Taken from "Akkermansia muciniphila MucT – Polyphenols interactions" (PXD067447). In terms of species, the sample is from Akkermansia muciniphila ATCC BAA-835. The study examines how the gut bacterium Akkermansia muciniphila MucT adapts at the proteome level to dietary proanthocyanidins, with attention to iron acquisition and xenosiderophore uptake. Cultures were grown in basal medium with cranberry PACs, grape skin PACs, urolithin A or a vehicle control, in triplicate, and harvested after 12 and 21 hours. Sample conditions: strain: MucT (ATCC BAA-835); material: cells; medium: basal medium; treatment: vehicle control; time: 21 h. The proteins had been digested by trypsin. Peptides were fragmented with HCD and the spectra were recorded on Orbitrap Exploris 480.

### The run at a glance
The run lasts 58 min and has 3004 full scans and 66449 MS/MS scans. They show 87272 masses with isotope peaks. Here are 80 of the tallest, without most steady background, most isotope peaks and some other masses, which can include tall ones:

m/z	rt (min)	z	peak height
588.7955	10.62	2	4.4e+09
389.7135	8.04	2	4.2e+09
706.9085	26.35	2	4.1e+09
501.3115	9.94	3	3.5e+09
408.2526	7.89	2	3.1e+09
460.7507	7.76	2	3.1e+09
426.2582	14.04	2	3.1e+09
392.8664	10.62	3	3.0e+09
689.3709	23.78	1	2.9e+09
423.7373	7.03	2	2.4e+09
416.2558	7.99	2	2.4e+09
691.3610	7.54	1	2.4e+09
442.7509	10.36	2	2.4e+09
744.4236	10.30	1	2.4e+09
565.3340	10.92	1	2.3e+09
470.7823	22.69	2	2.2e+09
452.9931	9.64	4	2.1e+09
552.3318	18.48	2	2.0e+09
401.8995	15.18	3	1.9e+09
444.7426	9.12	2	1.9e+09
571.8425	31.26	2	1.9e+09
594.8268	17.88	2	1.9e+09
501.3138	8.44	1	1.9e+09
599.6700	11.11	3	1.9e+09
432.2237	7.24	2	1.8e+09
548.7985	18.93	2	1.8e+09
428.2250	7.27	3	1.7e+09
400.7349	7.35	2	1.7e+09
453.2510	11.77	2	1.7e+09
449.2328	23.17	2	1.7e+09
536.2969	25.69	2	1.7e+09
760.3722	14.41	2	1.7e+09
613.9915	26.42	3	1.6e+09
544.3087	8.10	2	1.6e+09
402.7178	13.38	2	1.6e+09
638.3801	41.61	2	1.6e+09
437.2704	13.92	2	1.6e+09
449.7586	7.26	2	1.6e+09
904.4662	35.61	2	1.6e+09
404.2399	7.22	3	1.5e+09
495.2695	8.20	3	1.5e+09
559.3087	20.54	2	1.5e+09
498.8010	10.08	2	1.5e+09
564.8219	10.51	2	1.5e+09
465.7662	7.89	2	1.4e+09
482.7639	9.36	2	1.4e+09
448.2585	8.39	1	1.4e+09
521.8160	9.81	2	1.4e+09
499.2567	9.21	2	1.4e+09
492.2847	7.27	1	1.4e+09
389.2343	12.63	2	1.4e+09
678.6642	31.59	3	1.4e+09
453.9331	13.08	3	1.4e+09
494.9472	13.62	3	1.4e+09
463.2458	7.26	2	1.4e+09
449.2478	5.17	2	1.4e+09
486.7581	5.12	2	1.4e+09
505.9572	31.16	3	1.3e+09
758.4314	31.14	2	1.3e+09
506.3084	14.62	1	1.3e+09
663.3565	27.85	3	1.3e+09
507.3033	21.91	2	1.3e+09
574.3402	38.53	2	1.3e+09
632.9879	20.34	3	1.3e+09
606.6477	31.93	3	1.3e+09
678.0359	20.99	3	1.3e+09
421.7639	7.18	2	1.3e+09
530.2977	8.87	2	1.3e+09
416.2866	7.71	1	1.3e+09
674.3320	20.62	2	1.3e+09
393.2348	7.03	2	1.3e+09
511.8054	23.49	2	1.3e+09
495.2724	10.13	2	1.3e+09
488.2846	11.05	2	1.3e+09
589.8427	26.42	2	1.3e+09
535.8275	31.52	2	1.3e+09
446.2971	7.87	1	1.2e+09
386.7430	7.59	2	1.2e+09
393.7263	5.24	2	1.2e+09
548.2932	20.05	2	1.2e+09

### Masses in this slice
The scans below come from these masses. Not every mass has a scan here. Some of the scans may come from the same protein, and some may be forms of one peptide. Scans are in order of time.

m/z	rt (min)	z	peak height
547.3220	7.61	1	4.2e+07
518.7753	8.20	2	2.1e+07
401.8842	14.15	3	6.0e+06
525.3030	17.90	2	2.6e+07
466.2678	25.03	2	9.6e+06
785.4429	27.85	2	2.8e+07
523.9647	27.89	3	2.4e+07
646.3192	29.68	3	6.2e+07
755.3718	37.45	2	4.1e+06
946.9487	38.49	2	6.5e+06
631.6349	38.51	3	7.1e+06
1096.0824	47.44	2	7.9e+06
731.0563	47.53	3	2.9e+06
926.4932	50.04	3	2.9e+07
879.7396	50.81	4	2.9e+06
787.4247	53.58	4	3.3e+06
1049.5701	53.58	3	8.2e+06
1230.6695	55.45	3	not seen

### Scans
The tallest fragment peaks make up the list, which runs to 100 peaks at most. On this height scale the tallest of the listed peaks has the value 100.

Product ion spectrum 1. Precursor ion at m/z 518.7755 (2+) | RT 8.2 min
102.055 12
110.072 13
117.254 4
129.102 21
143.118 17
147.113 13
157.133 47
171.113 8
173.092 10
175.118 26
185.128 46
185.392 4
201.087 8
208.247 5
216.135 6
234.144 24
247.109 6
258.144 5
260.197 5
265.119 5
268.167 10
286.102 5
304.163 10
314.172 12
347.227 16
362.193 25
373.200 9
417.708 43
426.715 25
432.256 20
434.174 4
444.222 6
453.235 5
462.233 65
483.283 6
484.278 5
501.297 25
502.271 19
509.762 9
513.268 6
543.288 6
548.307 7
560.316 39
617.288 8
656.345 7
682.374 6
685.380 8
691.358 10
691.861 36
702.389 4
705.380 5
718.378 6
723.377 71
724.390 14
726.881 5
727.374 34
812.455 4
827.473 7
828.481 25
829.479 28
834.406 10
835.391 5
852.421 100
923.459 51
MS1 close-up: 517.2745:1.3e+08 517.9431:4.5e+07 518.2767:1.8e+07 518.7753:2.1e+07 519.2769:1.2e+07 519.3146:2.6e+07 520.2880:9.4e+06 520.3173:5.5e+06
Hits:
- LAEYQKER | 99%
From: Ribosomal RNA small subunit methyltransferase A (rsmA, B2UR67)
Labelled peaks: 852.421: y(6), 723.377: y(5), 462.233: y(7)^2+, 923.459: y(7), 157.133: a(2), 185.128: b(2), 417.708: y(6)-H2O^2+, 560.316: y(4), 175.118: y(1), 426.715: y(6)^2+, 362.193: y(5)^2+, 432.256: y(3), 102.055: E immonium, 314.172: b(3), 304.163: y(2), 834.406: y(6)-H2O, 173.092: internal AE-CO, 201.087: internal AE, 543.288: y(4)-NH3, 258.144: internal KE, 835.391: y(6)-NH3

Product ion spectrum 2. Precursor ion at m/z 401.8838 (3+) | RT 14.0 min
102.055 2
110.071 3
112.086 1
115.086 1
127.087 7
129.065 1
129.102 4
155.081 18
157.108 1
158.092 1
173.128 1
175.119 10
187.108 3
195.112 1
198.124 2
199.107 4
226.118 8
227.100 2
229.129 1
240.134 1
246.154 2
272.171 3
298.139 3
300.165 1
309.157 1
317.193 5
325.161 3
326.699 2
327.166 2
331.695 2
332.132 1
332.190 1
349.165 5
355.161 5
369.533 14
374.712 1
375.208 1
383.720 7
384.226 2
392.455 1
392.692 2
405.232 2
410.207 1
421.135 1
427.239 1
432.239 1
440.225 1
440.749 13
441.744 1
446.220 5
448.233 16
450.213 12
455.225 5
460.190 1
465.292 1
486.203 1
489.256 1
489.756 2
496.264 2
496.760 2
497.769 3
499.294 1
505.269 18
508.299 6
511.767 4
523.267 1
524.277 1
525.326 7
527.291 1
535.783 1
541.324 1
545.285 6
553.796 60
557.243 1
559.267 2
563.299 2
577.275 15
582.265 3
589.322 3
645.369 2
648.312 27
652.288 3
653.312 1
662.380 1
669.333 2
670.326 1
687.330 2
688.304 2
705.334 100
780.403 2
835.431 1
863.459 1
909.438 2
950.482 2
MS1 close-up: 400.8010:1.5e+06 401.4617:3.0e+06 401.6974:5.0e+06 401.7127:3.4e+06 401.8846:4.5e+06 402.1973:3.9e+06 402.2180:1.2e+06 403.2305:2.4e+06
Hits:
- PPEAFHPRPR | 99%
From: Ribosomal RNA small subunit methyltransferase A (rsmA, B2UR67)
Labelled peaks: 553.796: y(9)^2+, 505.269: y(8)^2+, 369.533: y(9)^3+, 440.749: y(7)^2+, 175.119: y(1), 525.326: y(4), 545.285: y(9)-NH3^2+, 508.299: y(4)-NH3, 110.071: H immonium, 298.139: internal PEA, 272.171: y(2), 582.265: internal PEAFH, 496.760: y(8)-NH3^2+, 405.232: y(6)^2+, 102.055: E immonium, 496.264: y(8)-H2O^2+, 331.695: y(5)^2+, 662.380: y(5), 158.092: y(1)-NH3, 195.112: b(2), 157.108: y(1)-H2O, 863.459: y(7)-NH3, 432.239: y(7)-NH3^2+, 112.086: R-NH3 immonium

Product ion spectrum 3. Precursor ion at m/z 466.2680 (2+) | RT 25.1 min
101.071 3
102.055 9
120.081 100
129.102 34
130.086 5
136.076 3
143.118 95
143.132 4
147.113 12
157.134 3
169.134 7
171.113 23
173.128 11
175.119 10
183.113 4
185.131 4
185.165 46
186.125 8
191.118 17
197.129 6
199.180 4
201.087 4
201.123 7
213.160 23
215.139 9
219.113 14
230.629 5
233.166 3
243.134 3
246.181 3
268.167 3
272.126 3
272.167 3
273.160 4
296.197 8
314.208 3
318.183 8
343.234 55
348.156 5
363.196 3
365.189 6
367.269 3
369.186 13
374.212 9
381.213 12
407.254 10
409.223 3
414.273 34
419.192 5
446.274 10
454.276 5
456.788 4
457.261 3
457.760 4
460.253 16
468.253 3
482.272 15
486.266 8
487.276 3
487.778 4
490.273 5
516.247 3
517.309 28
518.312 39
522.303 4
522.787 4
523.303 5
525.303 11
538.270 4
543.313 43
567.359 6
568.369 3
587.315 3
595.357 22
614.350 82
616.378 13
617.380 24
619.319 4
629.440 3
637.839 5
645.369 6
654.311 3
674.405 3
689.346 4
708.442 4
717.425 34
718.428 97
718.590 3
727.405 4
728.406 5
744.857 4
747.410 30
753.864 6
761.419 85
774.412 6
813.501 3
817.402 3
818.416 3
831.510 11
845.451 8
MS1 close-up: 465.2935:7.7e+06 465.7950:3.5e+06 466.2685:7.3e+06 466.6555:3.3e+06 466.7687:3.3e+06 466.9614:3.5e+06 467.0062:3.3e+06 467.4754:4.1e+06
Hits:
- GLFAEAPVK | 99%
From: Ribosomal RNA small subunit methyltransferase A (rsmA, B2UR67)
Labelled peaks: 120.081: F immonium, 143.118: a(2), 761.419: y(7), 614.350: y(6), 343.234: y(3), 543.313: y(5), 414.273: y(4), 129.102: y(1)-H2O, 171.113: b(2), 191.118: internal FA-CO, 219.113: internal FA, 381.213: y(7)^2+, 147.113: y(1), 525.303: y(5)-H2O, 102.055: E immonium, 318.183: b(3), 169.134: internal PV-CO, 197.129: internal PV, 348.156: internal FAE, 419.192: internal FAEA, 130.086: y(1)-NH3, 201.087: internal AE, 457.760: p-H2O^2+ 13C, 457.261: p-H2O^2+, 268.167: internal APV, 246.181: y(2), 272.126: internal AEA
Apparently also in the isolation window: PRDIIILECTEAKAEGKPTSR (5+, m/z 466.25): 175.119: y(1), 363.196: y(3), 369.186: b(3), 460.253: y(4), 482.272: b(4), 595.357: b(5), 645.369: y(6), 708.442: b(6), 774.412: y(7), 845.451: y(8)

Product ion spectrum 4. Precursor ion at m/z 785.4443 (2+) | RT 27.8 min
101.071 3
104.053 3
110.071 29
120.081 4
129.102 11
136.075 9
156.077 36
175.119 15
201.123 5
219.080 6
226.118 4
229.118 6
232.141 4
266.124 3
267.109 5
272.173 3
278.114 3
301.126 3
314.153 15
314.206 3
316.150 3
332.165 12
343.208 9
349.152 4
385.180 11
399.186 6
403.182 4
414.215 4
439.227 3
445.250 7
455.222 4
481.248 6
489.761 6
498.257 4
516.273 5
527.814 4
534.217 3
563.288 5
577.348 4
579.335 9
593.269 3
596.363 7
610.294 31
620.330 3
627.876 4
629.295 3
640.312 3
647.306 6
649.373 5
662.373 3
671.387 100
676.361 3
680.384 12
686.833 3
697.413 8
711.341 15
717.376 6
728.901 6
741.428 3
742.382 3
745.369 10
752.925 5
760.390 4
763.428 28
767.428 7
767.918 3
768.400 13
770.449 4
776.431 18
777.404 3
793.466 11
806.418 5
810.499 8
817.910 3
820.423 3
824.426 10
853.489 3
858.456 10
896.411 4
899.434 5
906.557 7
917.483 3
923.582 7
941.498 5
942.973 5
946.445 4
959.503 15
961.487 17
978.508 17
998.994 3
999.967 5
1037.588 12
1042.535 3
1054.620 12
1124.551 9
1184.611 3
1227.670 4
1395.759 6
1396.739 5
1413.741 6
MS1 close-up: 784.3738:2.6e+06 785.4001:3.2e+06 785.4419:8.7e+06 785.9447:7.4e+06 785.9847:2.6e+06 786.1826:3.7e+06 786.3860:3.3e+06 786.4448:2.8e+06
Hits:
- IDSTVMLLTPRPAR | 99%
From: Ribosomal RNA small subunit methyltransferase A (rsmA, B2UR67)
Labelled peaks: 671.387: y(12)^2+, 776.431: p-H2O^2+, 175.119: y(1), 1037.588: y(9)-NH3, 680.384: y(6)-NH3, 1054.620: y(9), 793.466: y(7)-NH3, 343.208: y(3), 579.335: y(5)-NH3, 810.499: y(7), 697.413: y(6), 906.557: y(8)-NH3, 596.363: y(5), 923.582: y(8), 1395.759: b(13), 728.901: y(13)^2+, 229.118: b(2), 399.186: b(4)-H2O, 647.306: b(6), 201.123: a(2), 1227.670: b(11), 760.390: b(7), 577.348: y(10)^2+, 403.182: internal DSTV, 498.257: b(5)-H2O, 527.814: y(9)^2+, 627.876: y(11)^2+, 316.150: b(3), 742.382: b(7)-H2O, 629.295: b(6)-H2O, 104.053: M immonium
Apparently also in the isolation window: MSILYHLTPQTQH (2+, m/z 784.90): 156.077: y(1), 219.080: b(2), 332.165: b(3), 385.180: y(3), 445.250: b(4), 610.294: y(5), 711.341: y(6), 745.369: b(6), 824.426: y(7), 858.456: b(7), 959.503: b(8), 961.487: y(8), 1124.551: y(9), 1184.611: b(10)

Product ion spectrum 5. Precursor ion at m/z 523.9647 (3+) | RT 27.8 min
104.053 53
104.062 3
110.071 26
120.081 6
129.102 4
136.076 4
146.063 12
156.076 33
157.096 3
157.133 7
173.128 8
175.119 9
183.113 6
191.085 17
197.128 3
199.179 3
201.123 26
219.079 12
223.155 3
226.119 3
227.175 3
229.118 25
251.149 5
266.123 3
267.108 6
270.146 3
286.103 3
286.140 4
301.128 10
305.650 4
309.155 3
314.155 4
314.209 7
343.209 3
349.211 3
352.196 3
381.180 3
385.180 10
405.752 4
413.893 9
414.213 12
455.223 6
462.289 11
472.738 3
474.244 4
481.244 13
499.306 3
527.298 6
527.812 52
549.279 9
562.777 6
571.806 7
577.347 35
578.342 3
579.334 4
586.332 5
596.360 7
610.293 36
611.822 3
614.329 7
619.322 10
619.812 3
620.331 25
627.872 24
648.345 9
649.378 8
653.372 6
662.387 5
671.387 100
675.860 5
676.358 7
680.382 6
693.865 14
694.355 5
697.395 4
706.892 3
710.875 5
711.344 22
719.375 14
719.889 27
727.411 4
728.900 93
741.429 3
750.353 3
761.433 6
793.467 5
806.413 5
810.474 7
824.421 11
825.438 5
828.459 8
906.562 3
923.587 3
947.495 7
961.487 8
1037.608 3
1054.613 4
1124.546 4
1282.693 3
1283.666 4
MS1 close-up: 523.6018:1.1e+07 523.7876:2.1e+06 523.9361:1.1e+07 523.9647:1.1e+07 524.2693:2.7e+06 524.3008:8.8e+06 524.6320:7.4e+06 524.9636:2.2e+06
The same neutral mass as scan 4, in a different charge state and at about the same time. The peaks in common include scan 4's y(5), y(8), y(9), y(9)^2+, y(10)^2+, y(11)^2+, y(12)^2+ and y(13)^2+.
Hits:
- IDSTVMLLTPRPAR | 99%
From: Ribosomal RNA small subunit methyltransferase A (rsmA, B2UR67)
Labelled peaks: 671.387: y(12)^2+, 728.900: y(13)^2+, 104.053: M immonium, 527.812: y(9)^2+, 577.347: y(10)^2+, 719.889: y(13)-H2O^2+, 201.123: a(2), 229.118: b(2), 627.872: y(11)^2+, 462.289: y(8)^2+, 175.119: y(1), 596.360: y(5), 680.382: y(6)-NH3, 793.467: y(7)-NH3, 662.387: y(12)-H2O^2+, 579.334: y(5)-NH3, 1054.613: y(9), 405.752: y(7)^2+, 227.175: internal LL, 906.562: y(8)-NH3, 1037.608: y(9)-NH3, 349.211: y(6)^2+, 343.209: y(3), 499.306: y(4), 923.587: y(8), 199.179: internal LL-CO
Apparently also in the isolation window: MSILYHLTPQTQH (3+, m/z 523.60): 156.076: y(1), 219.079: b(2), 385.180: y(3), 610.293: y(5), 711.344: y(6), 824.421: y(7), 961.487: y(8), 1124.546: y(9)

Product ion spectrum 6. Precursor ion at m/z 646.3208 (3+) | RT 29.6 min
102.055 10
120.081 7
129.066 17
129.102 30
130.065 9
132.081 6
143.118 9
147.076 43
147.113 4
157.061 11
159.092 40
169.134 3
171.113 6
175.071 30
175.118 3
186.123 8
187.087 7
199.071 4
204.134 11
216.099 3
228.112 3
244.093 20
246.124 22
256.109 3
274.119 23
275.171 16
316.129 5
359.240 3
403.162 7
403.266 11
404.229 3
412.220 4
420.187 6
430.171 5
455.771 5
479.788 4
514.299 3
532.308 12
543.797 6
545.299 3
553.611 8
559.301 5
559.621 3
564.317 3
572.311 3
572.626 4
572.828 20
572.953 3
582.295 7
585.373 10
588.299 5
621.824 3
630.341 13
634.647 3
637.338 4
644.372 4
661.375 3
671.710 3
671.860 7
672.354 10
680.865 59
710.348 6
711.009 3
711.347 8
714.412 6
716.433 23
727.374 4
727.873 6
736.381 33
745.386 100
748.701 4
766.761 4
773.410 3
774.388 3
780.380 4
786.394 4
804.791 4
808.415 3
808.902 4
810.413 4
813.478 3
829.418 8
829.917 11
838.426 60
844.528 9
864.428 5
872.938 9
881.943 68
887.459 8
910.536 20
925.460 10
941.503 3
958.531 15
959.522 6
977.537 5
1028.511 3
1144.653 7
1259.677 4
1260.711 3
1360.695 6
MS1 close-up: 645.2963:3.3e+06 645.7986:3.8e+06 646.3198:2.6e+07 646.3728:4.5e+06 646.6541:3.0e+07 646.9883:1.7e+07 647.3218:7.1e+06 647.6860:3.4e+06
Hits: none found

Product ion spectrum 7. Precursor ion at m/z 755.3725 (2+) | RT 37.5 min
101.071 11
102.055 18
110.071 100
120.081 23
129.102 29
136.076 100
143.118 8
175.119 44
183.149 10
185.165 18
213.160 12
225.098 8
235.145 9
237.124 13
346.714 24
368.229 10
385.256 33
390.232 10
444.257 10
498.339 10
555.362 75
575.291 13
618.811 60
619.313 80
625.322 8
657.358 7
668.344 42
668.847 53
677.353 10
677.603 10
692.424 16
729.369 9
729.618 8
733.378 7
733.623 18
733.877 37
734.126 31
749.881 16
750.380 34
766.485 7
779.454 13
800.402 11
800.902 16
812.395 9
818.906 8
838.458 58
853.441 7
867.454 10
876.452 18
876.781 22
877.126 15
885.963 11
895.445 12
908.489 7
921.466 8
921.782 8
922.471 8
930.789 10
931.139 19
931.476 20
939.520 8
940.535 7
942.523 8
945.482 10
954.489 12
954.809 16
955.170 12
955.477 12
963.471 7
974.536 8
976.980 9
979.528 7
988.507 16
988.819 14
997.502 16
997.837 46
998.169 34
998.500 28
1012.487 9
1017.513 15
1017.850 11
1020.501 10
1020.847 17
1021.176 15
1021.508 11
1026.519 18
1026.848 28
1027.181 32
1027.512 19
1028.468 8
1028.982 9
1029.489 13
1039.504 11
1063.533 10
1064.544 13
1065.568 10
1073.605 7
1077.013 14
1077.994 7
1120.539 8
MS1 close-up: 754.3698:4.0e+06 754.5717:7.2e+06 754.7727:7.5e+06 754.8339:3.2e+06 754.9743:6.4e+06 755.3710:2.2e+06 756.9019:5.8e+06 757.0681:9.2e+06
Hits: unknown
Seems to contain ions of: VIAPWRDPEFRQQFPGRTEMIAYAESHGIPIR (5+, m/z 754.39): 175.119: y(1), 213.160: b(2), 385.256: y(3), 498.339: y(4), 555.362: y(5), 692.424: y(6), 779.454: y(7), 838.458: b(7), 908.489: y(8), 979.528: y(9)

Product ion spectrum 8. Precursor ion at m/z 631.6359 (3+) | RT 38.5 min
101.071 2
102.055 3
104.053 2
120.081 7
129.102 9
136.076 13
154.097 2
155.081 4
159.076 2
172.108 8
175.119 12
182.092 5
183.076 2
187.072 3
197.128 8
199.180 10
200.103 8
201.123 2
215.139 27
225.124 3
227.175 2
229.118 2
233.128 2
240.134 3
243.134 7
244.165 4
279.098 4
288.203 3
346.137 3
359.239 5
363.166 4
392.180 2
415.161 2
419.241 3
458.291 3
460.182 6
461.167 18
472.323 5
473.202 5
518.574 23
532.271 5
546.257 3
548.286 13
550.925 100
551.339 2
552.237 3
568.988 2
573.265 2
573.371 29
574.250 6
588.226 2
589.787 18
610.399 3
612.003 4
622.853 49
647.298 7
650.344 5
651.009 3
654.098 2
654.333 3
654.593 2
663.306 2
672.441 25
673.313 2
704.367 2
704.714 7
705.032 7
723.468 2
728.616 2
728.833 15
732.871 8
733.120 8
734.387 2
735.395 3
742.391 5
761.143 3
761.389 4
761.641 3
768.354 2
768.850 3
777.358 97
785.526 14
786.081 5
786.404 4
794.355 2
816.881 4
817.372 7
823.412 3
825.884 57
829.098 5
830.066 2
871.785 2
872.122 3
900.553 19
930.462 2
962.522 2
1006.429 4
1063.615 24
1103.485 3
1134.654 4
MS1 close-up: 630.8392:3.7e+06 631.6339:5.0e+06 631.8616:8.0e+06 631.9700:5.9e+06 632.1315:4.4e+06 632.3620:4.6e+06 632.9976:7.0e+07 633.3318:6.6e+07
Hits:
- ELPPYDDRLMDELMR | 99%
From: Ribosomal RNA small subunit methyltransferase A (rsmA, B2UR67)
Labelled peaks: 550.925: y(13)^3+, 777.358: y(12)^2+, 825.884: y(13)^2+, 215.139: a(2), 518.574: y(12)^3+, 589.787: y(9)^2+, 728.833: y(11)^2+, 136.076: Y immonium, 548.286: y(4), 175.119: y(1), 647.298: y(10)^2+, 817.372: y(13)-NH3^2+, 243.134: b(2), 532.271: y(8)^2+, 473.202: internal PPYD, 816.881: y(13)-H2O^2+, 102.055: a(1), 419.241: y(3), 768.850: y(12)-NH3^2+, 225.124: b(2)-H2O, 663.306: y(5), 673.313: b(11)^2+, 104.053: M immonium, 794.355: y(6), 588.226: internal PPYDD, 768.354: y(12)-H2O^2+
Apparently also in the isolation window: QAYDLVTLALR (2+, m/z 631.86): 200.103: b(2), 288.203: y(2), 359.239: y(3), 363.166: b(3), 472.323: y(4), 573.371: y(5), 672.441: y(6), 785.526: y(7), 900.553: y(8), 1063.615: y(9), 1134.654: y(10)

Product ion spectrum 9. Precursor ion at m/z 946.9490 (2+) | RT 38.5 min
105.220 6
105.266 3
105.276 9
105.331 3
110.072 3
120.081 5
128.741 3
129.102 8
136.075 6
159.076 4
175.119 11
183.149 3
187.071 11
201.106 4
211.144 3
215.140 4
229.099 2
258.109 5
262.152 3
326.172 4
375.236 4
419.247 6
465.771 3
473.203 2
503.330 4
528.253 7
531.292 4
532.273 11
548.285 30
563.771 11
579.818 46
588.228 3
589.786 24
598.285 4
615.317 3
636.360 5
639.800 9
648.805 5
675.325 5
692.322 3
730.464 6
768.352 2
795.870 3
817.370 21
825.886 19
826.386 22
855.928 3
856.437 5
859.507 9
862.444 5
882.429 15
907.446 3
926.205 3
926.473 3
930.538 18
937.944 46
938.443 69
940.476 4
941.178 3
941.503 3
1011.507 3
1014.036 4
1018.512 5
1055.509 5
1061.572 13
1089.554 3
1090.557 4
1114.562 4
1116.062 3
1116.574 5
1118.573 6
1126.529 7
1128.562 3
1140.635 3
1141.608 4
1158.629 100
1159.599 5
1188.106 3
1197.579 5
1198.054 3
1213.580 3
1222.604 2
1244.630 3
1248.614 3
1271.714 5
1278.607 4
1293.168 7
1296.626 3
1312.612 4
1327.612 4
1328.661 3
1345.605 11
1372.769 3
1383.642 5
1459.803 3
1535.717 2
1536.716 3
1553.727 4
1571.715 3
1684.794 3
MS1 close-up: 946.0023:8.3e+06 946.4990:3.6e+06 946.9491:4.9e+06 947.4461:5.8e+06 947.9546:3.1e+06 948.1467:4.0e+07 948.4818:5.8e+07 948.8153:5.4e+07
The same neutral mass as scan 8, in a different charge state and at about the same time. The peaks in common include scan 8's y(1), y(3), y(4), y(8)^2+, y(9)^2+ and y(13)^2+.
Hits:
- ELPPYDDRLMDELMR | 99%
From: Ribosomal RNA small subunit methyltransferase A (rsmA, B2UR67)
Labelled peaks: 938.443: p-NH3^2+, 937.944: p-H2O^2+, 548.285: y(4), 589.786: y(9)^2+, 826.386: y(13)^2+ 13C, 817.370: y(13)-NH3^2+, 825.886: y(13)^2+, 882.429: y(14)^2+, 1345.605: b(11), 175.119: y(1), 532.273: y(8)^2+, 136.075: Y immonium, 419.247: y(3), 1553.727: y(12), 215.140: a(2), 1327.612: b(11)-H2O, 588.228: internal PPYDD, 907.446: y(7), 1536.716: y(12)-H2O 13C, 768.352: y(12)-H2O^2+, 1535.717: y(12)-H2O, 473.203: internal PPYD

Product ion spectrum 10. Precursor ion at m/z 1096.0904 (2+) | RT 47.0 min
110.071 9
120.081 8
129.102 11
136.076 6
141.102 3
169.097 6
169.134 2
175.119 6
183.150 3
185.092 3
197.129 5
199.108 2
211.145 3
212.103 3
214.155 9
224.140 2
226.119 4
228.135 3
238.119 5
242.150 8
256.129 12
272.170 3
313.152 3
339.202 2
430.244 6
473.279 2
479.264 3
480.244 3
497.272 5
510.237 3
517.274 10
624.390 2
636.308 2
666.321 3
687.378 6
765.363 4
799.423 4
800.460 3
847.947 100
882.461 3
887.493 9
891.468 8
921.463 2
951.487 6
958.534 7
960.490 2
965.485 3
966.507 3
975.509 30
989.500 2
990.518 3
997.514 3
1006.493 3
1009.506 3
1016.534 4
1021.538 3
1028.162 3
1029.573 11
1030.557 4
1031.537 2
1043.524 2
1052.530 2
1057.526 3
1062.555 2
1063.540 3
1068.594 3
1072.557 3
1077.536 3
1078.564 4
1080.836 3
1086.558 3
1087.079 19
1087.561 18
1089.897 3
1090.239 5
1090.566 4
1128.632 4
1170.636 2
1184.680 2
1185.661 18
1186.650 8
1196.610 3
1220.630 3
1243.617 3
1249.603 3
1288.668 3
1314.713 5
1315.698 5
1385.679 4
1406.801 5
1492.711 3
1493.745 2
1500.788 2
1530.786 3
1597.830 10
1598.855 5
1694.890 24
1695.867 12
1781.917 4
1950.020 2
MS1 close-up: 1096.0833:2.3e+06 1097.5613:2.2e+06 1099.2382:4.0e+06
Hits:
- QLPASPPWEGVAASLGLSPSAR | 90%
From: Ribosomal RNA small subunit methyltransferase A (rsmA, B2UR67)
Labelled peaks: 847.947: y(17)^2+, 975.509: y(20)^2+, 1694.890: y(17), 1087.079: p-H2O^2+, 1185.661: y(13), 1087.561: p-NH3^2+, 256.129: internal PAS, 1029.573: y(11), 517.274: y(5), 1597.830: y(16), 214.155: a(2), 887.493: y(9), 891.468: y(18)^2+, 242.150: b(2), 958.534: y(10), 430.244: y(4), 687.378: y(7), 175.119: y(1), 169.097: internal PA, 497.272: b(5), 1314.713: y(14), 238.119: internal PAS-H2O, 799.423: y(16)^2+, 1781.917: y(18), 1128.632: y(12), 1063.540: b(10), 1006.493: b(9), 966.507: y(20)-H2O^2+, 510.237: internal PPWE, 800.460: y(8), 183.150: internal LP-CO, 666.321: internal PPWEGV, 882.461: y(18)-H2O^2+, 141.102: internal PA-CO, 228.135: internal GVA, 480.244: b(5)-NH3, 211.145: internal LP, 185.092: internal SP, 479.264: b(5)-H2O, 1500.788: y(15), 339.202: b(3), 224.140: b(2)-H2O, 1950.020: y(20)

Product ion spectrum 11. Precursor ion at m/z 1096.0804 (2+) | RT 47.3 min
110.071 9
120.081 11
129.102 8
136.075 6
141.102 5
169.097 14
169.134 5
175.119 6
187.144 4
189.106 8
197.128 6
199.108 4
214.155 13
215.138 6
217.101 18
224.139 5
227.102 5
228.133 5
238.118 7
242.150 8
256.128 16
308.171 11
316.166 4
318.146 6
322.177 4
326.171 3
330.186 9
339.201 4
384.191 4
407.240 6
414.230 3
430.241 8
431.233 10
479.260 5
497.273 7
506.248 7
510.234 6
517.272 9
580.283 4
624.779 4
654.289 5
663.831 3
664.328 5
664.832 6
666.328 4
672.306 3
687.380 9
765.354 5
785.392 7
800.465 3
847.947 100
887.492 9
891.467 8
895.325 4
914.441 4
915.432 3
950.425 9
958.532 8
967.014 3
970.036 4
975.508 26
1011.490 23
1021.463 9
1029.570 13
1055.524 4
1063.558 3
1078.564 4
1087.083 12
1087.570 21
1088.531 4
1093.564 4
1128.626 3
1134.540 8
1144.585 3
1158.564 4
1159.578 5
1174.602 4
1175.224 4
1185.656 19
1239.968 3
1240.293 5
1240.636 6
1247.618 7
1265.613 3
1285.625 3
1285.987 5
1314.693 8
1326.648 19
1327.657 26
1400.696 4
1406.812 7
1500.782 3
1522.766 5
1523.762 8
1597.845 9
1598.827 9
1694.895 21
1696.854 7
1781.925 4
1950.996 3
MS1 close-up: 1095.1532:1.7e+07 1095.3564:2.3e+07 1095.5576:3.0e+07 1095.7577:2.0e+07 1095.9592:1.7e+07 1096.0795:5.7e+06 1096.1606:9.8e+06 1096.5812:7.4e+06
Same precursor as scan 10 and at about the same time. Shared peaks include scan 10's y(14), y(15), y(16), y(17), y(17)^2+, y(18), y(18)^2+ and y(20)^2+.
Hits:
- QLPASPPWEGVAASLGLSPSAR | 99%
From: Ribosomal RNA small subunit methyltransferase A (rsmA, B2UR67)
Labelled peaks: 847.947: y(17)^2+, 975.508: y(20)^2+, 1087.570: p-NH3^2+, 1694.895: y(17), 1185.656: y(13), 256.128: internal PAS, 169.097: internal PA, 214.155: a(2), 1029.570: y(11), 1087.083: p-H2O^2+, 1597.845: y(16), 687.380: y(7), 887.492: y(9), 517.272: y(5), 430.241: y(4), 242.150: b(2), 958.532: y(10), 891.467: y(18)^2+, 1314.693: y(14), 238.118: internal PAS-H2O, 497.273: b(5), 175.119: y(1), 510.234: internal PPWE, 228.133: internal GVA, 141.102: internal PA-CO, 224.139: b(2)-H2O, 479.260: b(5)-H2O, 339.201: b(3), 666.328: internal PPWEGV, 316.166: y(3)-NH3, 1781.925: y(18), 322.177: b(3)-NH3, 1144.585: b(11)-H2O, 800.465: y(8), 1128.626: y(12), 1500.782: y(15)

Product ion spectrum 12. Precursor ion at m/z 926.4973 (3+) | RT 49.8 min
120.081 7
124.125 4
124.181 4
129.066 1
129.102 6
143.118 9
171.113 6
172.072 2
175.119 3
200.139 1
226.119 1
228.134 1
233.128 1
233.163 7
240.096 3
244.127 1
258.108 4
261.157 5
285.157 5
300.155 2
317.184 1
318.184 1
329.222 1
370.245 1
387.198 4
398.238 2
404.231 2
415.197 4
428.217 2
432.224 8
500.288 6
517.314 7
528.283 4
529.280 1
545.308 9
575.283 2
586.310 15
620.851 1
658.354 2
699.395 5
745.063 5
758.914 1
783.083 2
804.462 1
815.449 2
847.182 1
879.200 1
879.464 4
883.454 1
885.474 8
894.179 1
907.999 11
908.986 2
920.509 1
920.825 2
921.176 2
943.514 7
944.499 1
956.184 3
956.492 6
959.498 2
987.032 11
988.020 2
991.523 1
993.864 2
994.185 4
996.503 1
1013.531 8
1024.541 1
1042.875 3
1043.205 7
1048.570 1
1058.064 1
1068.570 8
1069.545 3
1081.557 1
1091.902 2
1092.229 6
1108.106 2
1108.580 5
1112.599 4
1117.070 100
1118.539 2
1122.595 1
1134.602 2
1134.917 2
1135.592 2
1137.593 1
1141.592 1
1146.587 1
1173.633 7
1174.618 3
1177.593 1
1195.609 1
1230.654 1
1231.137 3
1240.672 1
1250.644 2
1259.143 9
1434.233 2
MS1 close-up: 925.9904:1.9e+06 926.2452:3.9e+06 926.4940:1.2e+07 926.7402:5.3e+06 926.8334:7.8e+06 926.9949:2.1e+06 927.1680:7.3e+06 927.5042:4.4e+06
Hits:
- FLGNLPYSAGGAILQNFLSRPSAVER | 90%
From: Ribosomal RNA small subunit methyltransferase A (rsmA, B2UR67)
Labelled peaks: 987.032: y(19)^2+, 907.999: y(17)^2+, 545.308: b(5), 1068.570: y(20)^2+, 432.224: b(4), 943.514: y(18)^2+, 233.163: a(2), 120.081: F immonium, 1173.633: y(22)^2+, 517.314: a(5), 261.157: b(2), 285.157: internal LGN, 1108.580: y(21)-NH3^2+, 528.283: b(5)-NH3, 415.197: b(4)-NH3, 175.119: y(1), 172.072: internal GN, 404.231: a(4), 398.238: internal LGNL, 658.354: y(6), 920.825: p-NH3^3+, 815.449: y(14)^2+, 1250.644: y(24)-NH3^2+, 318.184: b(3), 758.914: y(13)^2+, 1230.654: y(23)^2+, 228.134: internal NL, 129.066: internal AG, 200.139: internal NL-CO
Apparently also in the isolation window: AVEQFFISMDKLRPQALEEIDKVQWLPAWGR (4+, m/z 925.99): 171.113: b(2), 300.155: b(3), 428.217: b(4), 575.283: b(5), 586.310: y(5), 699.395: y(6), 885.474: y(7), 1013.531: y(8), 1112.599: y(9)

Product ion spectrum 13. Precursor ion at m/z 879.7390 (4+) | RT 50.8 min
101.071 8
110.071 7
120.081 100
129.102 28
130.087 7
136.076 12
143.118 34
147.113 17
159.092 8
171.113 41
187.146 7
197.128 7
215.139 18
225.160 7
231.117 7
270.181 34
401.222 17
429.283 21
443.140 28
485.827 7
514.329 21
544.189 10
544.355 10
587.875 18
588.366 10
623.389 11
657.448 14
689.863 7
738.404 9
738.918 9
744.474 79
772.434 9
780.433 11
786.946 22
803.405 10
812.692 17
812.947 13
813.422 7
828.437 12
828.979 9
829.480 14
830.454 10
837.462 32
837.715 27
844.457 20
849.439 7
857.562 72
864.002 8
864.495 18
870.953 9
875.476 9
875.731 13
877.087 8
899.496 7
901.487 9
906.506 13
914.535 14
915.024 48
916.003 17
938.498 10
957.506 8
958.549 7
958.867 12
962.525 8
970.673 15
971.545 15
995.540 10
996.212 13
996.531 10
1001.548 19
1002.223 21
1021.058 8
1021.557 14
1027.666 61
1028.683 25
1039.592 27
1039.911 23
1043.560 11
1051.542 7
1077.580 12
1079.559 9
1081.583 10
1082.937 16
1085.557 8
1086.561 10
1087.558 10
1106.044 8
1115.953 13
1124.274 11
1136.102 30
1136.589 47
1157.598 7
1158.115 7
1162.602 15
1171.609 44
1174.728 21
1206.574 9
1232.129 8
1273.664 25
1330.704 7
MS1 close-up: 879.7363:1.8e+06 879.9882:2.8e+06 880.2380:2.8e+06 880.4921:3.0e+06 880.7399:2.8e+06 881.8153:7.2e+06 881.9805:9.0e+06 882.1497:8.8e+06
Hits:
- AVVMLQKEFIDRILATPDDDAFGLLSLRIQK | 99%
From: Ribosomal RNA small subunit methyltransferase A (rsmA, B2UR67)
Labelled peaks: 120.081: F immonium, 744.474: y(6), 857.562: y(7), 1027.666: y(9), 915.024: b(16)^2+, 1171.609: b(21)^2+, 171.113: b(2), 270.181: b(3), 143.118: a(2), 1136.102: b(20)^2+, 443.140: internal PDDD, 129.102: y(1)-H2O, 1273.664: b(23)^2+, 429.283: y(7)^2+, 1174.728: y(10), 514.329: y(9)^2+, 844.457: y(15)^2+, 1001.548: y(26)^3+, 864.495: b(15)^2+, 587.875: y(10)^2+, 401.222: b(4), 147.113: y(1), 1082.937: y(28)^3+, 1162.602: b(21)-H2O^2+, 1021.557: b(18)^2+ 13C, 657.448: y(5), 829.480: b(14)^2+ 13C, 875.731: p-NH3^4+ 13C, 906.506: b(16)-NH3^2+, 1115.953: y(29)^3+, 958.867: y(25)^3+, 1043.560: y(19)^2+, 623.389: y(11)^2+, 544.355: y(4), 828.979: b(14)^2+, 875.476: p-NH3^4+, 738.404: y(13)^2+, 772.434: b(13)^2+, 1021.058: b(18)^2+, 101.071: Q immonium, 231.117: internal VM, 849.439: b(23)^3+, 899.496: b(8), 485.827: y(8)^2+, 130.087: y(1)-NH3

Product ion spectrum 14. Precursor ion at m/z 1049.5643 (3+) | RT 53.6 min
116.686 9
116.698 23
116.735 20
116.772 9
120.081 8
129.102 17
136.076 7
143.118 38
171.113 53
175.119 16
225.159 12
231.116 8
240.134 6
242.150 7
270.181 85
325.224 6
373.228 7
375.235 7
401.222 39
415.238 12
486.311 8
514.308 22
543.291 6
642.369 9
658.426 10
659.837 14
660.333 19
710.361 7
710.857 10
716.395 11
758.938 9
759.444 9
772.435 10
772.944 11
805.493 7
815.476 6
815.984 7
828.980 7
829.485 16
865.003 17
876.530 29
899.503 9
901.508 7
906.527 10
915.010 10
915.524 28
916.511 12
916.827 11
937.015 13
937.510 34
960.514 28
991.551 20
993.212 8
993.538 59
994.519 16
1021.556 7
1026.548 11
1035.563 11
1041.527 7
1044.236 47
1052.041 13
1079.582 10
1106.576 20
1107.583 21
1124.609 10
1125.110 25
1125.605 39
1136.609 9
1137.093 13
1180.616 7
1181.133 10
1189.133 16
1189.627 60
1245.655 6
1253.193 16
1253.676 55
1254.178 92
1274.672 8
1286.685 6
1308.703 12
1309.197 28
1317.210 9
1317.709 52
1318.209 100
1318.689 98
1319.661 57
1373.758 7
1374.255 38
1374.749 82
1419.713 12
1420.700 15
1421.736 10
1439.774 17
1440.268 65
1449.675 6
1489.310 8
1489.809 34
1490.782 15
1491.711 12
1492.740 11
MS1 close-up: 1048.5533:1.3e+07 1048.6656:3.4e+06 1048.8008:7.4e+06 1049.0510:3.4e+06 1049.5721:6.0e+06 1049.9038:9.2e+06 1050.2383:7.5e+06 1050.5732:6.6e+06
Compared with scan 13, this peptide measures about 369.26 Da lighter. Shared peaks include that scan's b(2), b(3), b(4), b(8), b(13)^2+, b(14)^2+ and b(16)^2+. Shifted by that mass, divided by the ion's charge: scan 13's y(9) to 658.426 (y(6) here), y(15)^2+ to 659.837 (y(12)^2+ here).
Hits:
- AVVMLQKEFIDRILATPDDDAFGLLSLR | 90%
From: Ribosomal RNA small subunit methyltransferase A (rsmA, B2UR67)
Labelled peaks: 1318.689: y(12), 270.181: b(3), 171.113: b(2), 1125.605: y(20)^2+ 13C2, 401.222: b(4), 143.118: a(2), 876.530: y(8), 1309.197: y(23)-NH3^2+ 13C, 1125.110: y(20)^2+ 13C, 514.308: b(5), 1107.583: y(10) 13C, 1106.576: y(10), 991.551: y(9), 1189.133: y(21)^2+, 1253.193: y(22)^2+, 994.519: y(18)^2+, 175.119: y(1), 659.837: y(12)^2+, 937.015: y(17)^2+, 1308.703: y(23)-NH3^2+, 1419.713: y(13), 1421.736: b(26)-NH3^2+, 915.010: b(16)^2+, 1124.609: y(20)^2+, 772.435: b(13)^2+, 710.857: y(13)^2+ 13C, 658.426: y(6), 642.369: b(6), 1317.210: y(23)^2+, 899.503: b(8), 1274.672: b(11), 486.311: a(5), 120.081: F immonium, 373.228: a(4), 1373.758: y(24)^2+, 710.361: y(13)^2+, 375.235: y(3), 805.493: y(7), 1180.616: y(21)-NH3^2+, 828.980: b(14)^2+

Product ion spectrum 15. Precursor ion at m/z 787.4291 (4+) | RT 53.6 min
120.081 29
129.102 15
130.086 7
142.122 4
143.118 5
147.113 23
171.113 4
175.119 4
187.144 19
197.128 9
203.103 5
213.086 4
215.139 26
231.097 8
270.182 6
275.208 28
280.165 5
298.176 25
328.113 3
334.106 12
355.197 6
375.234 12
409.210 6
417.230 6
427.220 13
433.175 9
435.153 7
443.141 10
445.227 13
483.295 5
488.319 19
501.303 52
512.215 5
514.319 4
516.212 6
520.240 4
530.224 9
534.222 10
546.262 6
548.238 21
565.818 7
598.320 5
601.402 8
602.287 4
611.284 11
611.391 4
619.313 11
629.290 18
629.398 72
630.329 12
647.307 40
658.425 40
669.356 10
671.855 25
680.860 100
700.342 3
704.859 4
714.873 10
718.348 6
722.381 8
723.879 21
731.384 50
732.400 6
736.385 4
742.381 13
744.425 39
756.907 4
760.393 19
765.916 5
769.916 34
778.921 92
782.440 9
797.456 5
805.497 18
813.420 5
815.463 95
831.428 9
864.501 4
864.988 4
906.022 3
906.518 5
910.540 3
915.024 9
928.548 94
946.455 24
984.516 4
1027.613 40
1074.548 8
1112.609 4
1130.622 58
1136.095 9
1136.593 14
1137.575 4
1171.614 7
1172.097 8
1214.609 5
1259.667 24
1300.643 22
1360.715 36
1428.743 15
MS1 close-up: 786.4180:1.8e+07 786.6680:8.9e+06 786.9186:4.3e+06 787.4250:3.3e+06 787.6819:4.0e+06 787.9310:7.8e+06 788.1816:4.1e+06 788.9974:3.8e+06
The same neutral mass as scan 14, in a different charge state and at about the same time. Shared peaks include scan 14's b(2), b(3), b(16)^2+, y(1), y(3), y(6) and y(7).
Hits:
- AVVMLQKEFIDRILATPDDDAFGLLSLR | 90%
From: Ribosomal RNA small subunit methyltransferase A (rsmA, B2UR67)
Labelled peaks: 658.425: y(6), 120.081: F immonium, 1300.643: y(12)-H2O, 488.319: y(4), 805.497: y(7), 1136.593: b(20)^2+ 13C, 375.234: y(3), 1136.095: b(20)^2+, 915.024: b(16)^2+, 601.402: y(5), 1171.614: b(21)^2+, 270.182: b(3), 143.118: a(2), 906.518: b(16)-NH3^2+, 864.501: b(15)^2+, 171.113: b(2), 175.119: y(1), 906.022: b(16)-H2O^2+

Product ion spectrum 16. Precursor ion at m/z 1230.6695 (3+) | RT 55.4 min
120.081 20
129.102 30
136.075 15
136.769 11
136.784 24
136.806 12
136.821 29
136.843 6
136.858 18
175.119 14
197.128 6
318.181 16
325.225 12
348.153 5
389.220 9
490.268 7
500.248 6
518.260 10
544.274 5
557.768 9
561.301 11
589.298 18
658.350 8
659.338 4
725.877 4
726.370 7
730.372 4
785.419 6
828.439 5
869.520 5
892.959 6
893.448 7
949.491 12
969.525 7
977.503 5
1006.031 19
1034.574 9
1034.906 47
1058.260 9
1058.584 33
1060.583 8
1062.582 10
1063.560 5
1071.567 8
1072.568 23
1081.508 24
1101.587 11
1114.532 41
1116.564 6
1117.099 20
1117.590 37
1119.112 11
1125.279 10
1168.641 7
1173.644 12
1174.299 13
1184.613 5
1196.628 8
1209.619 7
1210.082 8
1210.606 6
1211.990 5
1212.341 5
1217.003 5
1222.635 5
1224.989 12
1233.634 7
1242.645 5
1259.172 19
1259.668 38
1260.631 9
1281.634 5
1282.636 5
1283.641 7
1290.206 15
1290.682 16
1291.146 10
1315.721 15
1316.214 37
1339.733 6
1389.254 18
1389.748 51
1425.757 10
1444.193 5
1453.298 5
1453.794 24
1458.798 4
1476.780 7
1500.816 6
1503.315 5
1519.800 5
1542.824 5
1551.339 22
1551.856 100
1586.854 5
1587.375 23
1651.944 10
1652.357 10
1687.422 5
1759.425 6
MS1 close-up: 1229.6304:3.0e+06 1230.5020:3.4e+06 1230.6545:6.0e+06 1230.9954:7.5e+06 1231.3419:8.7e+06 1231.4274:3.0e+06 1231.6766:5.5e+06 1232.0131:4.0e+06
Hits:
- GLFAEAPVKFLGNLPYSAGGAILQNFLSRPSAVER | 90%
From: Ribosomal RNA small subunit methyltransferase A (rsmA, B2UR67)
Labelled peaks: 1389.748: y(26)^2+ 13C, 1259.668: y(24)^2+ 13C, 1316.214: y(25)^2+ 13C, 1551.339: y(29)^2+, 1117.099: y(21)^2+, 120.081: F immonium, 1259.172: y(24)^2+, 589.298: b(6), 1389.254: y(26)^2+, 318.181: b(3), 1315.721: y(25)^2+, 136.075: Y immonium, 175.119: y(1), 1173.644: b(11), 325.225: internal PVK, 1224.989: p-NH3^3+, 561.301: y(5), 518.260: b(5), 389.220: b(4), 658.350: y(6), 1060.583: b(10), 490.268: a(5), 500.248: b(5)-H2O, 785.419: b(8), 544.274: y(5)-NH3, 348.153: internal FAE, 1586.854: y(30)^2+, 1453.298: y(27)^2+, 1542.824: y(29)-NH3^2+

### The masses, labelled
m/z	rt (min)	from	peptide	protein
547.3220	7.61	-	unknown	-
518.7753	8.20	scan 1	LAEYQKER	rsmA
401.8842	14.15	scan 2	PPEAFHPRPR	rsmA
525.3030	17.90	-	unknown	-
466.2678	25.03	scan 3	GLFAEAPVK	rsmA
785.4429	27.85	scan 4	IDSTVMLLTPRPAR	rsmA
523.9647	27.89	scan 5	IDSTVMLLTPRPAR	rsmA
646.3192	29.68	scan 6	unknown	-
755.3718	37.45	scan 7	unknown	-
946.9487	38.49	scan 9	ELPPYDDRLMDELMR	rsmA
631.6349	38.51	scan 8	ELPPYDDRLMDELMR	rsmA
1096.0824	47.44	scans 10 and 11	QLPASPPWEGVAASLGLSPSAR	rsmA
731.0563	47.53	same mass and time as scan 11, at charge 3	QLPASPPWEGVAASLGLSPSAR	rsmA
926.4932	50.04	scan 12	FLGNLPYSAGGAILQNFLSRPSAVER	rsmA
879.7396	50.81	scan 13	AVVMLQKEFIDRILATPDDDAFGLLSLRIQK	rsmA
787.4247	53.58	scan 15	AVVMLQKEFIDRILATPDDDAFGLLSLR	rsmA
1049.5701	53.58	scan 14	AVVMLQKEFIDRILATPDDDAFGLLSLR	rsmA
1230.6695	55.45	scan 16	GLFAEAPVKFLGNLPYSAGGAILQNFLSRPSAVER	rsmA

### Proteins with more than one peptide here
- Scans 1, 2, 3, 4, 5, 8, 9, 10, 11, 12, 13, 14, 15 and 16: 10 peptides of Ribosomal RNA small subunit methyltransferase A (rsmA, B2UR67). These scans cover residues 77-84, 105-170, 181-219 and 232-253 of its 459 residues.